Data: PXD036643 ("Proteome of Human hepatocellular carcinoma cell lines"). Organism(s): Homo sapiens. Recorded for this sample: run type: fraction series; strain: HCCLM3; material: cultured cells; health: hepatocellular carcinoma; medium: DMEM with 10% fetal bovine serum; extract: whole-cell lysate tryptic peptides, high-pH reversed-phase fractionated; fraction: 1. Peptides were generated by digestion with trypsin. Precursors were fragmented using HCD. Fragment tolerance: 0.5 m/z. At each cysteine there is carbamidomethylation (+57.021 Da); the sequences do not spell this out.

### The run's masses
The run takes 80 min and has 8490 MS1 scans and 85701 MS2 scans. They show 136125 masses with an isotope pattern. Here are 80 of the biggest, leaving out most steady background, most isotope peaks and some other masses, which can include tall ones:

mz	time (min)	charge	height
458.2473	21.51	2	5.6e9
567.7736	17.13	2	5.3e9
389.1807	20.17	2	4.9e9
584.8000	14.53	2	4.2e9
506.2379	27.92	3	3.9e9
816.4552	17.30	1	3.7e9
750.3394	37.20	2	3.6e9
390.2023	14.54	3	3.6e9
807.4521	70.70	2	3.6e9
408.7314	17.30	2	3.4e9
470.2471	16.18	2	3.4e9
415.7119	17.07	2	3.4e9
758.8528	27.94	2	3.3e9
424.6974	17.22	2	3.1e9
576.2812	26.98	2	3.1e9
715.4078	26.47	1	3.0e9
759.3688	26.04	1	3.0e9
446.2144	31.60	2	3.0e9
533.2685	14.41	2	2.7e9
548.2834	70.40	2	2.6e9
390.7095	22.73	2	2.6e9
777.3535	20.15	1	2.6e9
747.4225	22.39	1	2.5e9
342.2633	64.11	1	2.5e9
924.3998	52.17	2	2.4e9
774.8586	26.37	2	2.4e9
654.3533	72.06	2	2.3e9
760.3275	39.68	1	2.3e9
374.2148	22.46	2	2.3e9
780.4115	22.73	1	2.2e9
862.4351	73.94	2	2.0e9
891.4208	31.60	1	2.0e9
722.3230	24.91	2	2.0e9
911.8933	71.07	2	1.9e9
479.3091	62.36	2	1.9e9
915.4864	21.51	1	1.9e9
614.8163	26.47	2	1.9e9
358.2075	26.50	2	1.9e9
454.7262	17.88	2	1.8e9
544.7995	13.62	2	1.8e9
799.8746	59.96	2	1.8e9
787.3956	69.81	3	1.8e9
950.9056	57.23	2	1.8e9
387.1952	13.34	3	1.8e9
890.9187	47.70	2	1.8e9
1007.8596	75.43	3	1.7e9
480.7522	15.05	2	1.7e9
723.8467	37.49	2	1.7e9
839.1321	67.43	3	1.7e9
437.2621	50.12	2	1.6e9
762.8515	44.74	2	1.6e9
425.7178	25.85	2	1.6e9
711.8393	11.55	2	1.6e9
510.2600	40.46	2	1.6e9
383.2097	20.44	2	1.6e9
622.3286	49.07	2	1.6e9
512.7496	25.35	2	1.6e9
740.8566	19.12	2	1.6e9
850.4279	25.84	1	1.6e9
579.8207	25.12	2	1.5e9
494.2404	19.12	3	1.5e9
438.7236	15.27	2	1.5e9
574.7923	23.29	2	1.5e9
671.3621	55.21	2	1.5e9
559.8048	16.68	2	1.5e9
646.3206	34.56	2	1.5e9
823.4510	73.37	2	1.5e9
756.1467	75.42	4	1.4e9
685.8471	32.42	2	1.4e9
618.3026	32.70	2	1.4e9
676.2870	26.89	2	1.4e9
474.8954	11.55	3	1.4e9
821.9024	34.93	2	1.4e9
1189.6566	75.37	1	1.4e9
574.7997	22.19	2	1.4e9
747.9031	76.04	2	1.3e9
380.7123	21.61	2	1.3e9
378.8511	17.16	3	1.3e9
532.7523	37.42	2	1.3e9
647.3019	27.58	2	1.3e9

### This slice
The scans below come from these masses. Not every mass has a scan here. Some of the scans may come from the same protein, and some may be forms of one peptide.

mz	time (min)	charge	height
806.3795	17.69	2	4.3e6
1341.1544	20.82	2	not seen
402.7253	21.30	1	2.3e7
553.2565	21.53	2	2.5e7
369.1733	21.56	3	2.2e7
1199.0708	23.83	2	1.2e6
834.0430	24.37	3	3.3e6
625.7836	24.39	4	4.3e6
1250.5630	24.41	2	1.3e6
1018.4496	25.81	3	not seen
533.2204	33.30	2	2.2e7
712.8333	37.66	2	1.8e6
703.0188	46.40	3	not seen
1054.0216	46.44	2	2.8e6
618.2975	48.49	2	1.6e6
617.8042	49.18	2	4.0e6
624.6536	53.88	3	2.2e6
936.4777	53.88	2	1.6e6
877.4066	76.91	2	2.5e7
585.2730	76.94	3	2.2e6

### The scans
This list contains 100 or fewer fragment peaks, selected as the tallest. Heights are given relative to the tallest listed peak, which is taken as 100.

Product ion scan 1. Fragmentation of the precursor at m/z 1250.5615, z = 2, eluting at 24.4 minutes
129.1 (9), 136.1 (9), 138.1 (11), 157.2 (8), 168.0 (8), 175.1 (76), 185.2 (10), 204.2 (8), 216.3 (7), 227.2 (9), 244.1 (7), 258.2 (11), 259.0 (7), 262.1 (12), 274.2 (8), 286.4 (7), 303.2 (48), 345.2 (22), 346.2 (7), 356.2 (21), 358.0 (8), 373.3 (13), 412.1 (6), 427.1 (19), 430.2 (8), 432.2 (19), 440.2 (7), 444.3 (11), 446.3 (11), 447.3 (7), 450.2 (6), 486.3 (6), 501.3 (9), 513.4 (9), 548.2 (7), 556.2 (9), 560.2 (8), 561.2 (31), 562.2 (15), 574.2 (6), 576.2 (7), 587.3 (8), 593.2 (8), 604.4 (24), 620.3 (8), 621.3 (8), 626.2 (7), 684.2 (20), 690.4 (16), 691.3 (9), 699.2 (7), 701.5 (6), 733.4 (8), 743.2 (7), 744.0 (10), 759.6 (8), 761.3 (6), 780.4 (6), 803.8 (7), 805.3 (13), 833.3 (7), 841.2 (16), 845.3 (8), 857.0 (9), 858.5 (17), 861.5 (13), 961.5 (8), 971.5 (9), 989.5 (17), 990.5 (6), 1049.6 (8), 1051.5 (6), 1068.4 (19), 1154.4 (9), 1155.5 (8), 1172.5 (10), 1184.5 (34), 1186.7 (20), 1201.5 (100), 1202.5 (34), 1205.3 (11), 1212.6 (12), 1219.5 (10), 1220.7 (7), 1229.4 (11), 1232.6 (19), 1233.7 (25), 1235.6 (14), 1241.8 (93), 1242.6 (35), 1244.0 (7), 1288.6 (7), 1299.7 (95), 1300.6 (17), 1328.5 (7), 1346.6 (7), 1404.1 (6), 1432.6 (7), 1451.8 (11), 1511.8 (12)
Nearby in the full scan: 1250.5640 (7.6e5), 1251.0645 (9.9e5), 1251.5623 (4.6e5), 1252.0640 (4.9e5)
Ion assignments:
a1 129.1
y1-H2O 157.2
y1 175.1
a2 216.3
b2-NH3 227.2
b2 244.1
y2 303.2
a3 345.2
b3-NH3 356.2
b3 373.3
b4-NH3 427.1
y3 432.2
b4 444.3
y4 561.2
y4 isotope 562.2
a5 576.2
b5-NH3 587.3
b5 604.4
b6-NH3 684.2
y5 690.4
y5 isotope 691.3
b6 701.5
y6 761.3
a7 833.3
y7 858.5
b7 861.5
a8 961.5
y8 or b8-H2O 971.5
b8 989.5
b8 isotope 990.5
y9-NH3 1051.5
b9-H2O or y9 1068.4
y21 2+ 1172.5
b10-NH3 1184.5
b10 1201.5
b10 isotope 1202.5
y11 1212.6
precursor-H2O 2+ 1241.8
b11 1288.6
y12 1299.7
y12 isotope 1300.6
b12-NH3 1328.5
b13 1432.6
y14 1511.8
Best hit: RSEACPCQPDSGSPLPAEEEKR (secure, 99%)

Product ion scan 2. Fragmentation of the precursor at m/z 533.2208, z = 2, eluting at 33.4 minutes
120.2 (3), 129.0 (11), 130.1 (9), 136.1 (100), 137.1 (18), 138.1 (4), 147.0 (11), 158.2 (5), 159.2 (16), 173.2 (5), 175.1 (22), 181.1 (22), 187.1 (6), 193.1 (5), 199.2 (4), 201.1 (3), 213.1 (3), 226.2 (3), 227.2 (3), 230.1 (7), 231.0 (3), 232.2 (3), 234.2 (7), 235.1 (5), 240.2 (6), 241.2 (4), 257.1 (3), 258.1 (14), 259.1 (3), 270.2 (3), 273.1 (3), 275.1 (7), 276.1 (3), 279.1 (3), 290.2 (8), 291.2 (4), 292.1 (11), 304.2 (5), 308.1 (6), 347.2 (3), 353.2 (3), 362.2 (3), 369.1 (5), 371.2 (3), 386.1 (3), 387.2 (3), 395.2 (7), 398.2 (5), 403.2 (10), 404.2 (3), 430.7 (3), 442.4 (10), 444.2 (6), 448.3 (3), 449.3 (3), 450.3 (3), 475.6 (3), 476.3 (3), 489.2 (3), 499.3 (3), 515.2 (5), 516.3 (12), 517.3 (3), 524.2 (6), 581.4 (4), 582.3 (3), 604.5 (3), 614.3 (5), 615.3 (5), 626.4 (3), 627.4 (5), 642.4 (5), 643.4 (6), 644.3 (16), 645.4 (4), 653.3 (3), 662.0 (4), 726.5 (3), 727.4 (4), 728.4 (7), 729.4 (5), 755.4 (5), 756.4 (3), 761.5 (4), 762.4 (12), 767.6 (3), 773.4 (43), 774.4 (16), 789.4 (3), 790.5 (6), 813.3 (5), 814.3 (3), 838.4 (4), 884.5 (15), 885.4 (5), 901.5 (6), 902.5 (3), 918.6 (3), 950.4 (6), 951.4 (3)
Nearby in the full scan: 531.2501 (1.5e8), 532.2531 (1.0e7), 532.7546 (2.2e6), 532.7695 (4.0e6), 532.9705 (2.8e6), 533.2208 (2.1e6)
Ion assignments: no ion series assigned
Best hit: unknown

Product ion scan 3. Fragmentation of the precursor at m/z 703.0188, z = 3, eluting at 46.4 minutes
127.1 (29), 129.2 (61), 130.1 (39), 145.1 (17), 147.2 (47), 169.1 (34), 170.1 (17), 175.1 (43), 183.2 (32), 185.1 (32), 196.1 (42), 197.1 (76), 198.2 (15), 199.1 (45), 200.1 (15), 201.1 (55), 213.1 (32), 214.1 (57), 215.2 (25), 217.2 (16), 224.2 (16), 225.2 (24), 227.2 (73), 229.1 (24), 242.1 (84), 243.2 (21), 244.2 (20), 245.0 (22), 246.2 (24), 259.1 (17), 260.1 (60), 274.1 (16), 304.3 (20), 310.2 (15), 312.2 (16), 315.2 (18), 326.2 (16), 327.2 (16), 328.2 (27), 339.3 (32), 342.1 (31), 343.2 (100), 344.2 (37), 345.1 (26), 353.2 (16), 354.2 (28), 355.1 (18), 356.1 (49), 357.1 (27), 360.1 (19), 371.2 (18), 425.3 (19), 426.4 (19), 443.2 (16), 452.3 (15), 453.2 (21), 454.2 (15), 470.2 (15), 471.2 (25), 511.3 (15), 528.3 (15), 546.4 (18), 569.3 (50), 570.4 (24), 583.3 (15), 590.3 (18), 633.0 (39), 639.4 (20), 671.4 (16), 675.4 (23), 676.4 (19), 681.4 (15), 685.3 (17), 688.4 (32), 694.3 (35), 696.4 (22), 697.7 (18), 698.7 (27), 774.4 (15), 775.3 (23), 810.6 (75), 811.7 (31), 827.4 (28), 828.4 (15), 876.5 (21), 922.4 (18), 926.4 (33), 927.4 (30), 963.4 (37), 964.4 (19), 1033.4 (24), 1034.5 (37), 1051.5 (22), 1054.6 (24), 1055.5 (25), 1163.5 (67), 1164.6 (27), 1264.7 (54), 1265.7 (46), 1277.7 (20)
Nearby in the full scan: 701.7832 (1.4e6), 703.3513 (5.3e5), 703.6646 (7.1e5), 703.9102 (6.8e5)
Ion assignments:
b2 145.1
y1 147.2
y2-NH3 229.1
y2 246.2
b3 260.1
y3-NH3 326.2
y3 343.2
b5-H2O 470.2
b9 2+ or b5-NH3 471.2
y5 569.3
y5 isotope 570.4
y11 2+ 633.0
y6-NH3 681.4
y14 2+ 810.6
y7 827.4
y7 isotope 828.4
b17-H2O 2+ or b9-H2O 922.4
y8 926.4
y9 1054.6
y11 1264.7
y11 isotope 1265.7
Best hit: GSDLDPEEPIKVEEPEPVK (secure, 99%)

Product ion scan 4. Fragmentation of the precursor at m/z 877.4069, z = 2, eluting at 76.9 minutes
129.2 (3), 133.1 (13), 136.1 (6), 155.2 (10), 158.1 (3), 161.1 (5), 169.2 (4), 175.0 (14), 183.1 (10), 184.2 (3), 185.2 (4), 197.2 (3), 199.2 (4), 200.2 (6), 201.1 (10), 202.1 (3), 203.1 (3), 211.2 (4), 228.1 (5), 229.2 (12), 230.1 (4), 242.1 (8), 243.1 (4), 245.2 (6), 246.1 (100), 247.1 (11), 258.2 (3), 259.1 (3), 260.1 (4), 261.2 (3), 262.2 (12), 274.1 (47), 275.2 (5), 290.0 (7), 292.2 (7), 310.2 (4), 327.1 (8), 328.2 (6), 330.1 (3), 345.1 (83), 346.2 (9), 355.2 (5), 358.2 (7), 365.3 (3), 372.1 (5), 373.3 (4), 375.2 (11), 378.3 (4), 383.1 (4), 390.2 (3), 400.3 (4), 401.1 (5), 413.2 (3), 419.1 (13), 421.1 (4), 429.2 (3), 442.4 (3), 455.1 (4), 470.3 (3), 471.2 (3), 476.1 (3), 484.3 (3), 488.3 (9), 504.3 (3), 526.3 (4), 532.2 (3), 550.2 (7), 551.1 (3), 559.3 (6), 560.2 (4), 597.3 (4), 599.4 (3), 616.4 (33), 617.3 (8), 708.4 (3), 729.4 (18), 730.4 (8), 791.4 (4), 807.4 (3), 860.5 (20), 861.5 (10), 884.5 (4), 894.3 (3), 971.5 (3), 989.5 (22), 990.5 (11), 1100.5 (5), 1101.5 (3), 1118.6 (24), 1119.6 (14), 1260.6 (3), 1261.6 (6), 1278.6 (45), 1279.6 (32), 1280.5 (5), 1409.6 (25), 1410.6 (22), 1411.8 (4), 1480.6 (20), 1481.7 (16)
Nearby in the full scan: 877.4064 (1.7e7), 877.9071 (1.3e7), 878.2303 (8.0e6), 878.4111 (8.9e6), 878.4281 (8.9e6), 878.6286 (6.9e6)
Ion assignments:
a1 133.1
y1-NH3 158.1
y1 175.0
y2-NH3 245.2
a2 246.1
y2 262.2
b2 274.1
b3-H2O 327.1
b3 345.1
y3-NH3 358.2
y7 2+ 365.3
y3 375.2
y4-H2O 470.3
y4-NH3 471.2
b4 476.1
y4 488.3
y5 559.3
y6-NH3 599.4
y6 616.4
y6 isotope 617.3
y7 729.4
y7 isotope 730.4
y8 860.5
y8 isotope 861.5
b7 894.3
y9-H2O 971.5
y9 989.5
y9 isotope 990.5
y10-H2O 1100.5
y10 1118.6
y10 isotope 1119.6
y11-H2O 1260.6
y11-NH3 1261.6
y11 1278.6
y11 isotope 1279.6
y12 1409.6
y12 isotope 1410.6
y13 1480.6
y13 isotope 1481.7
Best hit: CLAMCEEMLGALLSR (secure, 99%)

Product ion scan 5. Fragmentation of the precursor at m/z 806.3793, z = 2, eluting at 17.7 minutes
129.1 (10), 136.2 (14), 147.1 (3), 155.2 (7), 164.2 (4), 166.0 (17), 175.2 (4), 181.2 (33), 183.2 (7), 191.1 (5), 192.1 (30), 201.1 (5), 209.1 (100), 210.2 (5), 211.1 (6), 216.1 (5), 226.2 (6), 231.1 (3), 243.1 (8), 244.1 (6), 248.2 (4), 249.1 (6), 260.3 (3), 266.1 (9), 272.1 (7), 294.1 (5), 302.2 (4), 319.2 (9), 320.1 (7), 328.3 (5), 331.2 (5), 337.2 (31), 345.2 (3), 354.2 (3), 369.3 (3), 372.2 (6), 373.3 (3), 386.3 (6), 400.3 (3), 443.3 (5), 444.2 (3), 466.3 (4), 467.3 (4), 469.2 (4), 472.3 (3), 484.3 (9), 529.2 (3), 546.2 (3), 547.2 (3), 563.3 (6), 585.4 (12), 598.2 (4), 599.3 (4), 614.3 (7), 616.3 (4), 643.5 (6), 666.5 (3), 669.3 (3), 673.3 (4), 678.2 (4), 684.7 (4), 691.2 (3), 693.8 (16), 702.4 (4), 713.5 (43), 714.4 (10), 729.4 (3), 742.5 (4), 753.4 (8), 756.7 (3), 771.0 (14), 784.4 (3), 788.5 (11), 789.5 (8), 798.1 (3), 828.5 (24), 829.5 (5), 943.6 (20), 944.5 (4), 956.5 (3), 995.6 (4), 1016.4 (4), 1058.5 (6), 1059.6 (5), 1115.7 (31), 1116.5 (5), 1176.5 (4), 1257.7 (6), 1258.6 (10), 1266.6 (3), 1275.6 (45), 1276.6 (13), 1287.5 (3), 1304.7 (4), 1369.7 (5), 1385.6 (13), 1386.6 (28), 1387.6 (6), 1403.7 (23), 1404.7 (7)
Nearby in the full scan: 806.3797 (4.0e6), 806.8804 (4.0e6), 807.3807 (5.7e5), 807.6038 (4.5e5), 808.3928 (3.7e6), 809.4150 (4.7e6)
Ion assignments:
a2 181.2
b2-H2O 191.1
b2 209.1
y2 231.1
b3-H2O 319.2
y3 328.3
b3 337.2
y4-H2O 466.3
a4 469.2
y8 2+ 472.3
y4 484.3
y5 585.4
b6 669.3
y6 713.5
y6 isotope 714.4
y13 2+ 771.0
b7 784.4
y7 828.5
y7 isotope 829.5
y8 943.6
y8 isotope 944.5
y10 1115.7
y10 isotope 1116.5
y11-H2O 1257.7
y11-NH3 1258.6
b11-H2O 1266.6
y11 1275.6
y11 isotope 1276.6
y12-H2O 1385.6
y12-NH3 1386.6
y12-NH3 isotope 1387.6
y12 1403.7
y12 isotope 1404.7
Best hit: AHQCGDDDKTRPLV (secure, 99%)

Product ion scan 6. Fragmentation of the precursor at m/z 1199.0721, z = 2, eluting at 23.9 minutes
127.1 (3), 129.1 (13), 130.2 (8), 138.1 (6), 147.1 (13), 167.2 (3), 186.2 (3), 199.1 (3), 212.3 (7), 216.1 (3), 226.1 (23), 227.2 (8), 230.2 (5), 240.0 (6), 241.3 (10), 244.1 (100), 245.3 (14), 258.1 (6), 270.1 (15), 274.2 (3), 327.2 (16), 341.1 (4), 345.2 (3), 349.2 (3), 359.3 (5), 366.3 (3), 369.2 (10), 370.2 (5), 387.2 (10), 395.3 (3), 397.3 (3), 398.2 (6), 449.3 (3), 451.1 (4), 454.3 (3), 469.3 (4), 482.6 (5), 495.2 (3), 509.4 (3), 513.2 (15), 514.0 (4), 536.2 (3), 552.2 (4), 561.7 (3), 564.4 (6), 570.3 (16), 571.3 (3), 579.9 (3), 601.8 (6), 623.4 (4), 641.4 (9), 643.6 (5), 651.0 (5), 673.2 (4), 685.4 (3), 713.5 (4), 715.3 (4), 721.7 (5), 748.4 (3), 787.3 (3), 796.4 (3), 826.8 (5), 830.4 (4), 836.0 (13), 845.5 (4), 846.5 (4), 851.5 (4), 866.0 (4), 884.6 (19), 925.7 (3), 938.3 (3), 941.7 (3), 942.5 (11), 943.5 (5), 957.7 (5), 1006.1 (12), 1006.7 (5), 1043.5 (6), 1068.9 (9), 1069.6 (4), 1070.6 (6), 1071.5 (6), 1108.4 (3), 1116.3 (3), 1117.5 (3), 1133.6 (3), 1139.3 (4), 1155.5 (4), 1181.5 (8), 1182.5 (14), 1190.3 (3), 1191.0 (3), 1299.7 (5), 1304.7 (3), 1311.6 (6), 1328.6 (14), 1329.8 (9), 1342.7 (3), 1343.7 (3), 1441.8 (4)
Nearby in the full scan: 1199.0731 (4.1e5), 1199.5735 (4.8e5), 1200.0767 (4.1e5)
Ion assignments:
y1-H2O 129.1
y1 147.1
y2-H2O 226.1
a2 230.2
b2-H2O 240.0
y2 244.1
b2 258.1
b3-H2O 369.2
b3 387.2
y4-H2O 398.2
y5-H2O 495.2
y5 513.2
y5 isotope 514.0
y6-H2O 552.2
y6 570.3
y6 isotope 571.3
y7-H2O 623.4
y7 or y14 2+ 641.4
b9-H2O 942.5
y21 2+ 1006.1
y12 1069.6
b12-NH3 1311.6
b12 1328.6
b12 isotope 1329.8
Best hit: QEEPPPGPQRPDQSAAAAGPGDPK (secure, 99%)

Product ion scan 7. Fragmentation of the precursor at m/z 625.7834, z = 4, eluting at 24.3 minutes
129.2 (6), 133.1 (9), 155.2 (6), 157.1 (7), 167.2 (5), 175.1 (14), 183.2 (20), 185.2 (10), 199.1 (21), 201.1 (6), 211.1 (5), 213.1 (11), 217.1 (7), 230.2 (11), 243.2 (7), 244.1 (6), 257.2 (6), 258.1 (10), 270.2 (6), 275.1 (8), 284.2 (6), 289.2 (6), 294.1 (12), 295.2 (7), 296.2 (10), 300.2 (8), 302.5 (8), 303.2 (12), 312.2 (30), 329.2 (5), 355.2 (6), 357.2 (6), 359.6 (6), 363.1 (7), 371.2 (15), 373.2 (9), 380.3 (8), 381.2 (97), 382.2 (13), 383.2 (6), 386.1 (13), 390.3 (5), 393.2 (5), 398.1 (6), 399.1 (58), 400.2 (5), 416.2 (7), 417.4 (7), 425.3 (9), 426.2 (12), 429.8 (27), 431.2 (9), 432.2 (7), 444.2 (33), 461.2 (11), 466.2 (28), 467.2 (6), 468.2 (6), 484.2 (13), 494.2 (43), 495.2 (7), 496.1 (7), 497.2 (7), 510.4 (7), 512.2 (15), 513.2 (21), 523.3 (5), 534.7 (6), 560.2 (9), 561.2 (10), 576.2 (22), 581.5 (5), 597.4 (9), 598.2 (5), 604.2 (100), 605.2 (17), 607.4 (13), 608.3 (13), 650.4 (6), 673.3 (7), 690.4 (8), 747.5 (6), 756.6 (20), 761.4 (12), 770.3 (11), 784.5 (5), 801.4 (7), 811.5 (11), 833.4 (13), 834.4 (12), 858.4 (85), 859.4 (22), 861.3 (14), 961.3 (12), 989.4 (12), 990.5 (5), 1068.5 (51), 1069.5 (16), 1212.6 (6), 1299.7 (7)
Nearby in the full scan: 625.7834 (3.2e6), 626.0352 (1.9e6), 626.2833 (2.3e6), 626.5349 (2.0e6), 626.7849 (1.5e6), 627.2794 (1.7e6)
Same neutral mass as scan 1, in a different charge state and at about the same time. Recurring here: scan 1's y1, y2, y4, y5, y6, y7, y11 and y12.
Ion assignments:
y1-H2O 157.1
y1 175.1
b5 2+ 302.5
y2 303.2
b3-H2O 355.2
b3 373.2
y6 2+ 381.2
a4 416.2
b4-H2O 426.2
y7 2+ 429.8
b7 2+ 431.2
b4 444.2
y4 561.2
a5 576.2
b5 604.2
b5 isotope 605.2
y12 2+ 650.4
y5 690.4
y14 2+ or b14-H2O 2+ 756.6
y6 761.4
y15-H2O 2+ 811.5
y7 858.4
y7 isotope 859.4
b7 861.3
b8 989.4
b8 isotope 990.5
y9 1068.5
y9 isotope 1069.5
y11 1212.6
y12 1299.7
Best hit: RSEACPCQPDSGSPLPAEEEKR (secure, 99%)

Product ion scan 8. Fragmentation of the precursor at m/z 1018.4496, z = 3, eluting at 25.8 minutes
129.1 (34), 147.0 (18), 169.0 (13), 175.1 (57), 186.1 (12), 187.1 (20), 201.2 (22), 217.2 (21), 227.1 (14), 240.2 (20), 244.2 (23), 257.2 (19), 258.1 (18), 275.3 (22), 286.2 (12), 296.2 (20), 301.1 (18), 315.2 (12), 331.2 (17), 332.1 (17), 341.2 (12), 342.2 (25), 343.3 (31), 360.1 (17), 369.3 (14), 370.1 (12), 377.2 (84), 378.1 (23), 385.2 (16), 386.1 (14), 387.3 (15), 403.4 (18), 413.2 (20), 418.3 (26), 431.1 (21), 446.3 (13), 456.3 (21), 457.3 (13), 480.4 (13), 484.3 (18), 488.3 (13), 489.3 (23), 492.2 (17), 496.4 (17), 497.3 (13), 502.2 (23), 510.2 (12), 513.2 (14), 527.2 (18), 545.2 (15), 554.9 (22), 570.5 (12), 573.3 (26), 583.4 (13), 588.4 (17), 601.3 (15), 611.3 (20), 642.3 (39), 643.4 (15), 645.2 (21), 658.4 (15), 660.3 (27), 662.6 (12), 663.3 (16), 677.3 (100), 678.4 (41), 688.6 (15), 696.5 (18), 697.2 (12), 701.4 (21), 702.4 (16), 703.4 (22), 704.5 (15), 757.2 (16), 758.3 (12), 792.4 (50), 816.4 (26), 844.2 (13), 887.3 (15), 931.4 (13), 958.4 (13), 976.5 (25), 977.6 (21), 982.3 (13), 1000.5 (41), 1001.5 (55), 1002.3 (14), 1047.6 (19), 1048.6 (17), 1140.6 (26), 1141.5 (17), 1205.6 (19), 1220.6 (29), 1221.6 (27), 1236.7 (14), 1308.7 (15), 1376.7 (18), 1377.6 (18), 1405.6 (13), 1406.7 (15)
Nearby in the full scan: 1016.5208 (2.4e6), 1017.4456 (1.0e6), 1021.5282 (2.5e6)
Ion assignments:
y1 175.1
b2-H2O 240.2
b3-H2O 369.3
b3 387.3
y6 573.3
b12 2+ 601.3
y7 701.4
y8 816.4
y9 931.4
y12 1220.6
y12 isotope 1221.6
y14 1376.7
y14 isotope 1377.6
Best hit: KEEQAASAAAEDTCDVGVSSDDDKGAQAAR at M+1 (favoured, 80%)

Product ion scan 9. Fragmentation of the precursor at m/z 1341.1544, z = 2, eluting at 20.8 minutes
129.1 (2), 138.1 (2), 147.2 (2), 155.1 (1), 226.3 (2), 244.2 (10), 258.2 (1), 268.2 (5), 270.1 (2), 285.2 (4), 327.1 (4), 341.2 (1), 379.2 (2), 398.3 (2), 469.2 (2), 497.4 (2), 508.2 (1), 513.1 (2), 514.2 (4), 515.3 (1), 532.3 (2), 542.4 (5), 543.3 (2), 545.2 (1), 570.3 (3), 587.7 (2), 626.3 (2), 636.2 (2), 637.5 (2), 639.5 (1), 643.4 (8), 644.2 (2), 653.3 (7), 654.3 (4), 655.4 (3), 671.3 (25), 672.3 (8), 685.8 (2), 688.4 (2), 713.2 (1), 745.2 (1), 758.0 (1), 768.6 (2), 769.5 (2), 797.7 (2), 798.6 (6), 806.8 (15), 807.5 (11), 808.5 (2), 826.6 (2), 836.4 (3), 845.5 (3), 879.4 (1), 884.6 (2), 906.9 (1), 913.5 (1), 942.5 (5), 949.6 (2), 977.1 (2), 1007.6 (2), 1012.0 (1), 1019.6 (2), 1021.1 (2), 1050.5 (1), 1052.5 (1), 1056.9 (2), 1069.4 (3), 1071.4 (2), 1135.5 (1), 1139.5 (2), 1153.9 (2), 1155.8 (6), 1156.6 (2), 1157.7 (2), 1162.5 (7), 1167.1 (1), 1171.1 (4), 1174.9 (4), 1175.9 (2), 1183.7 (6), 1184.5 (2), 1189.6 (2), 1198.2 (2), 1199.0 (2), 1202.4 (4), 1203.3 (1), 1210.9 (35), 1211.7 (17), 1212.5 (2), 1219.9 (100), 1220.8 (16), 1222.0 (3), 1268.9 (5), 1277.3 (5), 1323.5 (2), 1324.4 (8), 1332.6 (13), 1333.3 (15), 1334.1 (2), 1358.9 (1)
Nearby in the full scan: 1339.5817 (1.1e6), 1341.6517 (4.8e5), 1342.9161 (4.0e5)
Relative to scan 6, this peptide measures about 284.16 Da heavier. The peaks in common include that scan's y2, y5, y6 and y12. Shifted by that mass: scan 6's b2 to 542.4 (b4 here), b3 to 671.3 (b5 here).
Ion assignments:
y2 244.2
b2-NH3 268.2
b2 285.2
y4-H2O 398.3
y5 513.1
a4 514.2
b4 542.4
b4 isotope 543.3
y6 570.3
a5 643.4
b5-H2O 653.3
b5 671.3
b5 isotope 672.3
b14 2+ 806.8
y10-H2O 836.4
y12 1069.4
b24-H2O 2+ 1210.9
b24 2+ 1219.9
y25 2+ 1277.3
Best hit: QRQEEPPPGPQRPDQSAAAAGPGDPK (secure, 99%)

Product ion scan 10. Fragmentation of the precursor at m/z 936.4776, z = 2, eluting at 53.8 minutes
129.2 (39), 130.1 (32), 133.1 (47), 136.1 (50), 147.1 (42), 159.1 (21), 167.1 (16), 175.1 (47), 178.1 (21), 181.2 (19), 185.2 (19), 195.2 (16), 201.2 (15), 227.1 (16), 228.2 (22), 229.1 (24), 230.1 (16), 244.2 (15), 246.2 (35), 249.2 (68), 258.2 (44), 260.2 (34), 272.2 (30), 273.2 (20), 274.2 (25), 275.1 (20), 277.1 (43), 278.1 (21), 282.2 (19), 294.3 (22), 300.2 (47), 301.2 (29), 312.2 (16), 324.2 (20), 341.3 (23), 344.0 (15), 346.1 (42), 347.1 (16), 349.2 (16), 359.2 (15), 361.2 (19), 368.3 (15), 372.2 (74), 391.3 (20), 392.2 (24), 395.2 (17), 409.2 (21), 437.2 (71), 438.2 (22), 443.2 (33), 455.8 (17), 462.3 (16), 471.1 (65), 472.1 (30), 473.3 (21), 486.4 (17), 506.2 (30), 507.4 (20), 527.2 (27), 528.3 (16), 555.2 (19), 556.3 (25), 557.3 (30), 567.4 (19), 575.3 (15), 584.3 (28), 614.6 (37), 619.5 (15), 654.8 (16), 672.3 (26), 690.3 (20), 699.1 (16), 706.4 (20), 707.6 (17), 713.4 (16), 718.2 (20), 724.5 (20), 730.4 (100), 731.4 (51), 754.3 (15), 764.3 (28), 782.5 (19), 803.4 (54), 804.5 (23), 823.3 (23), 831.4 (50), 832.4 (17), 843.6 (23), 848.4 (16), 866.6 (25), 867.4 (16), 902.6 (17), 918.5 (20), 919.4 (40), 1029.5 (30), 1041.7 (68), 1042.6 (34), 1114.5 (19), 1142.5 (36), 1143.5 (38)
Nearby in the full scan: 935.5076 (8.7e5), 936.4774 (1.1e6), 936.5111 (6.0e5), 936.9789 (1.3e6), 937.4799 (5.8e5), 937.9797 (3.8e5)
Ion assignments:
y1-H2O 129.2
Imm-Y 136.1
y1 147.1
a2 249.2
y2 260.2
b2 277.1
y3-H2O 341.3
y3 359.2
a3 409.2
b3 437.2
b3 isotope 438.2
y4 473.3
y6 730.4
y6 isotope 731.4
a7 803.4
b7 831.4
b7 isotope 832.4
b9 1029.5
y9 1041.7
y9 isotope 1042.6
b10 1142.5
Best hit: LYCLSGHPTLPCNVLK (secure, 99%)

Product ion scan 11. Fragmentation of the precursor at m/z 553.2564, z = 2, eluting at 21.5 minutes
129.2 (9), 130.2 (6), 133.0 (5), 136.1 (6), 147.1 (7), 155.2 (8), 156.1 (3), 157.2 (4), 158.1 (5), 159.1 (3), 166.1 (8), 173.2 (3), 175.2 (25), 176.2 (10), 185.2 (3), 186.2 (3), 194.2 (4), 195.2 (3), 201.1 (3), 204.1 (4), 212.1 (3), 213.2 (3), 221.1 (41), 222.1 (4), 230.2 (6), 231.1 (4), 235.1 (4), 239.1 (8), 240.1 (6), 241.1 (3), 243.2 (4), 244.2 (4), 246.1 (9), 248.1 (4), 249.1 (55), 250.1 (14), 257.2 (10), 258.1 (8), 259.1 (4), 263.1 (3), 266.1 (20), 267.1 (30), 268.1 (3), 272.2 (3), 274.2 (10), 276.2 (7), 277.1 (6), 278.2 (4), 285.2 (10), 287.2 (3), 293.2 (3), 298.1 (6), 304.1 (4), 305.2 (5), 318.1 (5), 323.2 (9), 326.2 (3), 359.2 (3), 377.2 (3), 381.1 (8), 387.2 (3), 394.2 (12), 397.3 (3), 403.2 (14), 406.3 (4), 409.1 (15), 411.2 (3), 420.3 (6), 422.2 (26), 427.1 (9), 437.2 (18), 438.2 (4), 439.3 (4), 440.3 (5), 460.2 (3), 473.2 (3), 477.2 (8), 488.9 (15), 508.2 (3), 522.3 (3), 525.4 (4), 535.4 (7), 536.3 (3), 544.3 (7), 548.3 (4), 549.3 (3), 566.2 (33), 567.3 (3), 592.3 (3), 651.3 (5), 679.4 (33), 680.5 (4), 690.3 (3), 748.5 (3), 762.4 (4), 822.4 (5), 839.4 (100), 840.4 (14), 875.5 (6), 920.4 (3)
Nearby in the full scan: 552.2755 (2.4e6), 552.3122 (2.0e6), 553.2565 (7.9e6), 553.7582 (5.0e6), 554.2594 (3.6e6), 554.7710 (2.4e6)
Ion assignments:
Imm-Y 136.1
y1-H2O 157.2
y1-NH3 158.1
y1 175.2
a2 239.1
b2-H2O 249.1
y2-NH3 257.2
b2 267.1
y2 274.2
b3-H2O 409.1
b3 427.1
y3 437.2
y3 isotope 438.2
y7 2+ 488.9
y4-H2O 548.3
y4 566.2
y4 isotope 567.3
b5-H2O 651.3
y5 679.4
y5 isotope 680.5
y6-NH3 822.4
y6 839.4
y6 isotope 840.4
Best hit: EHCIEYVR (secure, 99%)

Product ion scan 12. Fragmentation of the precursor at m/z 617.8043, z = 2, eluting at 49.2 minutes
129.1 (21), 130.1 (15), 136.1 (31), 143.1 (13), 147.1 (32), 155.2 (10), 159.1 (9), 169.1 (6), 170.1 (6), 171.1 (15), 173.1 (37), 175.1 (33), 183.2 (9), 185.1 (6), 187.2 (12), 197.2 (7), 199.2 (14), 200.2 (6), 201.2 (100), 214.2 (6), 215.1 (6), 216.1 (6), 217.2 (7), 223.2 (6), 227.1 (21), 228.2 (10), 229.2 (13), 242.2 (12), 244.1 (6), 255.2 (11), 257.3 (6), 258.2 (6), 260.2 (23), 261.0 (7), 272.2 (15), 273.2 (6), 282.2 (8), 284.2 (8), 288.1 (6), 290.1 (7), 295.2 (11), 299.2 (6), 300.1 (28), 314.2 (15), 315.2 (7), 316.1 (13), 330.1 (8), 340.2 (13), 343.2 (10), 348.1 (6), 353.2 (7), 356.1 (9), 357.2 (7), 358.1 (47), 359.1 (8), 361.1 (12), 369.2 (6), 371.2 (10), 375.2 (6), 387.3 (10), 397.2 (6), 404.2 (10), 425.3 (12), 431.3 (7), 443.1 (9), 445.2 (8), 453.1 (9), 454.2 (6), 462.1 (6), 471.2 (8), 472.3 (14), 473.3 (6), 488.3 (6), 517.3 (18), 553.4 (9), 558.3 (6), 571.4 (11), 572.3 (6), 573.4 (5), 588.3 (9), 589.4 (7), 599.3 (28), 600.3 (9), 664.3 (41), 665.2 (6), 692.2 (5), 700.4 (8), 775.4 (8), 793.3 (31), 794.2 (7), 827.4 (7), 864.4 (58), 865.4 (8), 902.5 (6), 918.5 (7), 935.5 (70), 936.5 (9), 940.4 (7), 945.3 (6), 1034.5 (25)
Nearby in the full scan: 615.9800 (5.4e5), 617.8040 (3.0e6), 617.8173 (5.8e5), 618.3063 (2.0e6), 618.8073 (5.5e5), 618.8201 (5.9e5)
Ion assignments:
a2 173.1
y1 175.1
b2 201.2
a3 or y2-H2O 272.2
b3-H2O 282.2
y2 290.1
b3 300.1
a4 343.2
b4-H2O 353.2
b4 371.2
y6 2+ 397.2
y3 404.2
y4 517.3
b6 571.4
y5 664.3
y5 isotope 665.2
b7-H2O 700.4
y6-H2O 775.4
y6 793.3
y6 isotope 794.2
y7 864.4
y7 isotope 865.4
y8-NH3 918.5
y8 935.5
y8 isotope 936.5
y9 1034.5
Best hit: AEVAAEFLNDR (secure, 99%)

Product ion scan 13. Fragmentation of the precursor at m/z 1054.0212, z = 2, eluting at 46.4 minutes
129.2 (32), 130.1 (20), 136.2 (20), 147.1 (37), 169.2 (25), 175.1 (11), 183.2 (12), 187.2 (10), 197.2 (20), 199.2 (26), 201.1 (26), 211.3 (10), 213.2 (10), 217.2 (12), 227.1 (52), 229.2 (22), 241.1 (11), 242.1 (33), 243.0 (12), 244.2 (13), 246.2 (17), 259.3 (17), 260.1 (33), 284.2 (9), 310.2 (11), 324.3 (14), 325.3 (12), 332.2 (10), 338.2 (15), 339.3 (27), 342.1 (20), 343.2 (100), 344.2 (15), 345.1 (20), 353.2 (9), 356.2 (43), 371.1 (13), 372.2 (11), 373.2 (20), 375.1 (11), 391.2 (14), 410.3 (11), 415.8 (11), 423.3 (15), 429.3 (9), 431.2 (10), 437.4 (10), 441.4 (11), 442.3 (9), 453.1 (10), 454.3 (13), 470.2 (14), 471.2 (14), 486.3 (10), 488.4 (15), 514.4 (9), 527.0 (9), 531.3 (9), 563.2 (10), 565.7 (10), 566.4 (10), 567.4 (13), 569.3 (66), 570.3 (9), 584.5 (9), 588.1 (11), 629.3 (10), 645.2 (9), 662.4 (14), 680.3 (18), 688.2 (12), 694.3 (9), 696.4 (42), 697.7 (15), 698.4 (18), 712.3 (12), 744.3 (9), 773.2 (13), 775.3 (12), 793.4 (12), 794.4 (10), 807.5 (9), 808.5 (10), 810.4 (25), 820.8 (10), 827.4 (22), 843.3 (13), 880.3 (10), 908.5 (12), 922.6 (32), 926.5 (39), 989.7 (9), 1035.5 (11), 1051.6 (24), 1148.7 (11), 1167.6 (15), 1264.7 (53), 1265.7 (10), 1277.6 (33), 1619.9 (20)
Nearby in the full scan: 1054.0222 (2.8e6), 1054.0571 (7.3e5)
The same neutral mass as scan 3, in a different charge state and at about the same time. Shared peaks include scan 3's b3, y1, y2, y3, y5, y7, y8 and y11.
Ion assignments:
y1-H2O 129.2
y1 147.1
b3-H2O 242.1
y2 246.2
b3 260.1
y3 343.2
a4 345.1
b4 373.2
y4-H2O 454.3
b5-H2O 470.2
y5 569.3
y5 isotope 570.3
y10 2+ 584.5
y6 698.4
y7-NH3 or y14 2+ 810.4
y7 827.4
b8 843.3
y8-H2O 908.5
y8 926.5
b10-H2O 1035.5
y10 1167.6
y11 1264.7
y11 isotope 1265.7
y14 1619.9
Best hit: GSDLDPEEPIKVEEPEPVK (secure, 99%)

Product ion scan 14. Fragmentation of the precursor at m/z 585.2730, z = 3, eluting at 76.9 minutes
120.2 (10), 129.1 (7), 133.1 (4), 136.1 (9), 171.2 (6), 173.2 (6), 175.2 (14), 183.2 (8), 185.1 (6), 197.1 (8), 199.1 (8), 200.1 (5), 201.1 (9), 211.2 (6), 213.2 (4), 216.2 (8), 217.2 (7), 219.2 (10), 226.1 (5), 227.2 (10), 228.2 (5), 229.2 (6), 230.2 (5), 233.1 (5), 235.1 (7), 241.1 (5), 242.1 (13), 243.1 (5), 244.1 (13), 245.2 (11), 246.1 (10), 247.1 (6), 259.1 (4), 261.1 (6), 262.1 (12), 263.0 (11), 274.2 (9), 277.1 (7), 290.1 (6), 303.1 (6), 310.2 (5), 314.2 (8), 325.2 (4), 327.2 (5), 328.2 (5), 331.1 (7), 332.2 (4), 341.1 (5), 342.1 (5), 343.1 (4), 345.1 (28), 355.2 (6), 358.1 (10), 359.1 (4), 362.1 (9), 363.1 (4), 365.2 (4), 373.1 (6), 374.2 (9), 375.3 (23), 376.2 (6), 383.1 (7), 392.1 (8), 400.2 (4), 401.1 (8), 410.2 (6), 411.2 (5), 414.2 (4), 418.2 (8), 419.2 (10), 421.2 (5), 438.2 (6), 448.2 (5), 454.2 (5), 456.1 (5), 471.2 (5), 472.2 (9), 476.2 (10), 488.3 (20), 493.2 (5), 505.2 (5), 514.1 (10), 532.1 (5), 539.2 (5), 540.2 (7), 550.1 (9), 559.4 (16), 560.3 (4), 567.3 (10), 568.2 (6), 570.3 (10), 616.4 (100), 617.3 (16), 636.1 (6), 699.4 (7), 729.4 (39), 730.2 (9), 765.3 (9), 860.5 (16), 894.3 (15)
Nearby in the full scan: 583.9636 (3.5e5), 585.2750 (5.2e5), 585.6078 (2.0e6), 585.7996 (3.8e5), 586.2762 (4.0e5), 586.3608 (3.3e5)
Same neutral mass as scan 4, at another charge and at about the same time. Recurring here: scan 4's y2, y3, y4, y5, y6, y7, y7 2+ and y8.
Ion assignments:
y1 175.2
y2-H2O 244.1
y2 262.1
b2 274.2
b3 345.1
y7 2+ 365.2
y3 375.3
y3 isotope 376.2
y4-NH3 471.2
b4 476.2
y4 488.3
y5 559.4
y5 isotope 560.3
y6 616.4
y6 isotope 617.3
b5 636.1
y7 729.4
y7 isotope 730.2
b6 765.3
y8 860.5
b7 894.3
Best hit: CLAMCEEMLGALLSR (secure, 99%)

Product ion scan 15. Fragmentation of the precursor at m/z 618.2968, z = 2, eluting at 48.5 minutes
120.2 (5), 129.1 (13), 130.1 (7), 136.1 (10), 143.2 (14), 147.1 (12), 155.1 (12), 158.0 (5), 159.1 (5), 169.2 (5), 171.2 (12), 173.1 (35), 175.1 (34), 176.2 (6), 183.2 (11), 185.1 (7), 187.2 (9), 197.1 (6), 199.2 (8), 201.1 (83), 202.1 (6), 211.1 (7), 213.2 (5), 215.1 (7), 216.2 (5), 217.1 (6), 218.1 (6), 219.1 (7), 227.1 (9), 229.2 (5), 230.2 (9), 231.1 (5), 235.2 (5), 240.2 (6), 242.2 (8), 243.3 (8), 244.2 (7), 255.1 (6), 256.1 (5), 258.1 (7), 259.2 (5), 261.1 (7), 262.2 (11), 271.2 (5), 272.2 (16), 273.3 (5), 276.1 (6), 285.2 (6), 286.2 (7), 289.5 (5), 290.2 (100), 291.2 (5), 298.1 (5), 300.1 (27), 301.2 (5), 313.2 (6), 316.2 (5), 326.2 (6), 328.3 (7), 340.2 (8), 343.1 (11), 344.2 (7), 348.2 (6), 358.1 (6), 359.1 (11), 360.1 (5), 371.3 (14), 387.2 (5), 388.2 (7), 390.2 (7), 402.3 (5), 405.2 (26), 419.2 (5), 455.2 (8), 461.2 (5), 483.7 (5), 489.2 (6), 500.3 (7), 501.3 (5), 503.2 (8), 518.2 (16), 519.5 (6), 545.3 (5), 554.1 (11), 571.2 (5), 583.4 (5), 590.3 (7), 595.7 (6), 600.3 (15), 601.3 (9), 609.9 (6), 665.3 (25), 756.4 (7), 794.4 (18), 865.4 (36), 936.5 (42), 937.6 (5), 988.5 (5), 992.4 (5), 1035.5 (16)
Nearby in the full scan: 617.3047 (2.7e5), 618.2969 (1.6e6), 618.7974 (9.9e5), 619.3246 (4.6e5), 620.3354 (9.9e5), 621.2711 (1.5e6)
Relative to scan 12, this peptide measures about 0.98 Da heavier. The peaks in common include that scan's b2, b3, b4, b6, y1 and y2.
Ion assignments:
Imm-F 120.2
a2 173.1
y1 175.1
b2-H2O 183.2
b2 201.1
a3 or y2-H2O 272.2
y2 290.2
b3 300.1
a4 343.1
b4 371.3
y3-H2O 387.2
y3-NH3 388.2
y3 405.2
y4-H2O 500.3
y4 518.2
b6 571.2
y5 665.3
y6 794.4
y7 865.4
y8 936.5
y8 isotope 937.6
y9 1035.5
Best hit: AEVAAEFLN(+0.98)DR (secure, 99%)

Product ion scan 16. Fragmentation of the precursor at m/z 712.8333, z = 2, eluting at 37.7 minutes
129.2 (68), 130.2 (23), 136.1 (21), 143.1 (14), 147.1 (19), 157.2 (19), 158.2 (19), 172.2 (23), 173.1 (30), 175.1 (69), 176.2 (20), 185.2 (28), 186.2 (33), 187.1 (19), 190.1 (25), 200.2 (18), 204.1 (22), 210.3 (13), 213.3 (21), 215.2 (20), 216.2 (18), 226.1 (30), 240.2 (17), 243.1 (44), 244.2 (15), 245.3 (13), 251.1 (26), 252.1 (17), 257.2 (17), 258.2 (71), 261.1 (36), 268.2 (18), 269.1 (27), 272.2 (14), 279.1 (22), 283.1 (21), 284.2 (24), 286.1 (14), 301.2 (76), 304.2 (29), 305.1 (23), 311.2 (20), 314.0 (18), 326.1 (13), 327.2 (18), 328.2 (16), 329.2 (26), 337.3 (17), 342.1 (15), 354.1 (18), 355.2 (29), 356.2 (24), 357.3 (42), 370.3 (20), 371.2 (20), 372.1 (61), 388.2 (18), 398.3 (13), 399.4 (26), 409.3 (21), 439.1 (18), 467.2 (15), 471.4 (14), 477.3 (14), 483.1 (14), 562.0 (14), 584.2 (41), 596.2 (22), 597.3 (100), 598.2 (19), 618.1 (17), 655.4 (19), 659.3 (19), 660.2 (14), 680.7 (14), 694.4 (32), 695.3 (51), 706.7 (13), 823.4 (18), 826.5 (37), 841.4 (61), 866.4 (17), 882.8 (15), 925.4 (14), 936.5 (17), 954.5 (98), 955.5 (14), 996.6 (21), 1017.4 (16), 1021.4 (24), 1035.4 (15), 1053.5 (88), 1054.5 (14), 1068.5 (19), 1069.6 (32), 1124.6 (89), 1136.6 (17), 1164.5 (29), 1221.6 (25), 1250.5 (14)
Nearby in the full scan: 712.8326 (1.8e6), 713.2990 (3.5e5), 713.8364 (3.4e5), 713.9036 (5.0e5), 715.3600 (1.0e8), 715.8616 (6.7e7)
Ion assignments: no ion series assigned
Best hit: none found

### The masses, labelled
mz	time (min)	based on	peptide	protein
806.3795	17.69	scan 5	AHQCGDDDKTRPLV	TRIR
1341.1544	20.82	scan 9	QRQEEPPPGPQRPDQSAAAAGPGDPK	TRIR
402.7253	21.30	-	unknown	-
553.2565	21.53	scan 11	EHCIEYVR	UBA3
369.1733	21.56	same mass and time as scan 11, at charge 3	EHCIEYVR	UBA3
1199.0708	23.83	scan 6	QEEPPPGPQRPDQSAAAAGPGDPK	TRIR
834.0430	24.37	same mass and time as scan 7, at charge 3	RSEACPCQPDSGSPLPAEEEKR	SCRIB
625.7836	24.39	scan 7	RSEACPCQPDSGSPLPAEEEKR	SCRIB
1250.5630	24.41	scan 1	RSEACPCQPDSGSPLPAEEEKR	SCRIB
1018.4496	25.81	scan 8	KEEQAASAAAEDTCDVGVSSDDDKGAQAAR at M+1 (uncertain)	LPIN2, if the peptide is right
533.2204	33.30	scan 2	unknown	-
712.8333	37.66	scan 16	unknown	-
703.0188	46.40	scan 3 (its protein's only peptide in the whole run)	GSDLDPEEPIKVEEPEPVK	SKA1 (rests on one peptide)
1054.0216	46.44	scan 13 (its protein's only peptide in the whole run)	GSDLDPEEPIKVEEPEPVK	SKA1 (rests on one peptide)
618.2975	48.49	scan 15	AEVAAEFLN(+0.98)DR	UBA3
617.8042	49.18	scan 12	AEVAAEFLNDR	UBA3
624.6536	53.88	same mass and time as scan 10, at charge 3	LYCLSGHPTLPCNVLK	INTS9
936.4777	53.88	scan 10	LYCLSGHPTLPCNVLK	INTS9
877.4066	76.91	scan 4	CLAMCEEMLGALLSR	RENBP
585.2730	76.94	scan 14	CLAMCEEMLGALLSR	RENBP

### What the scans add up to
- Scans 5, 6 and 9: 3 peptides of Telomerase RNA component interacting RNase (TRIR, Q9BQ61). These scans cover residues 79-104 and 162-175 of its 176 residues.
- Scans 11, 12 and 15: 2 peptides of NEDD8-activating enzyme E1 catalytic subunit (UBA3, Q8TBC4). These scans cover residues 125-135 and 247-254 of its 463 residues.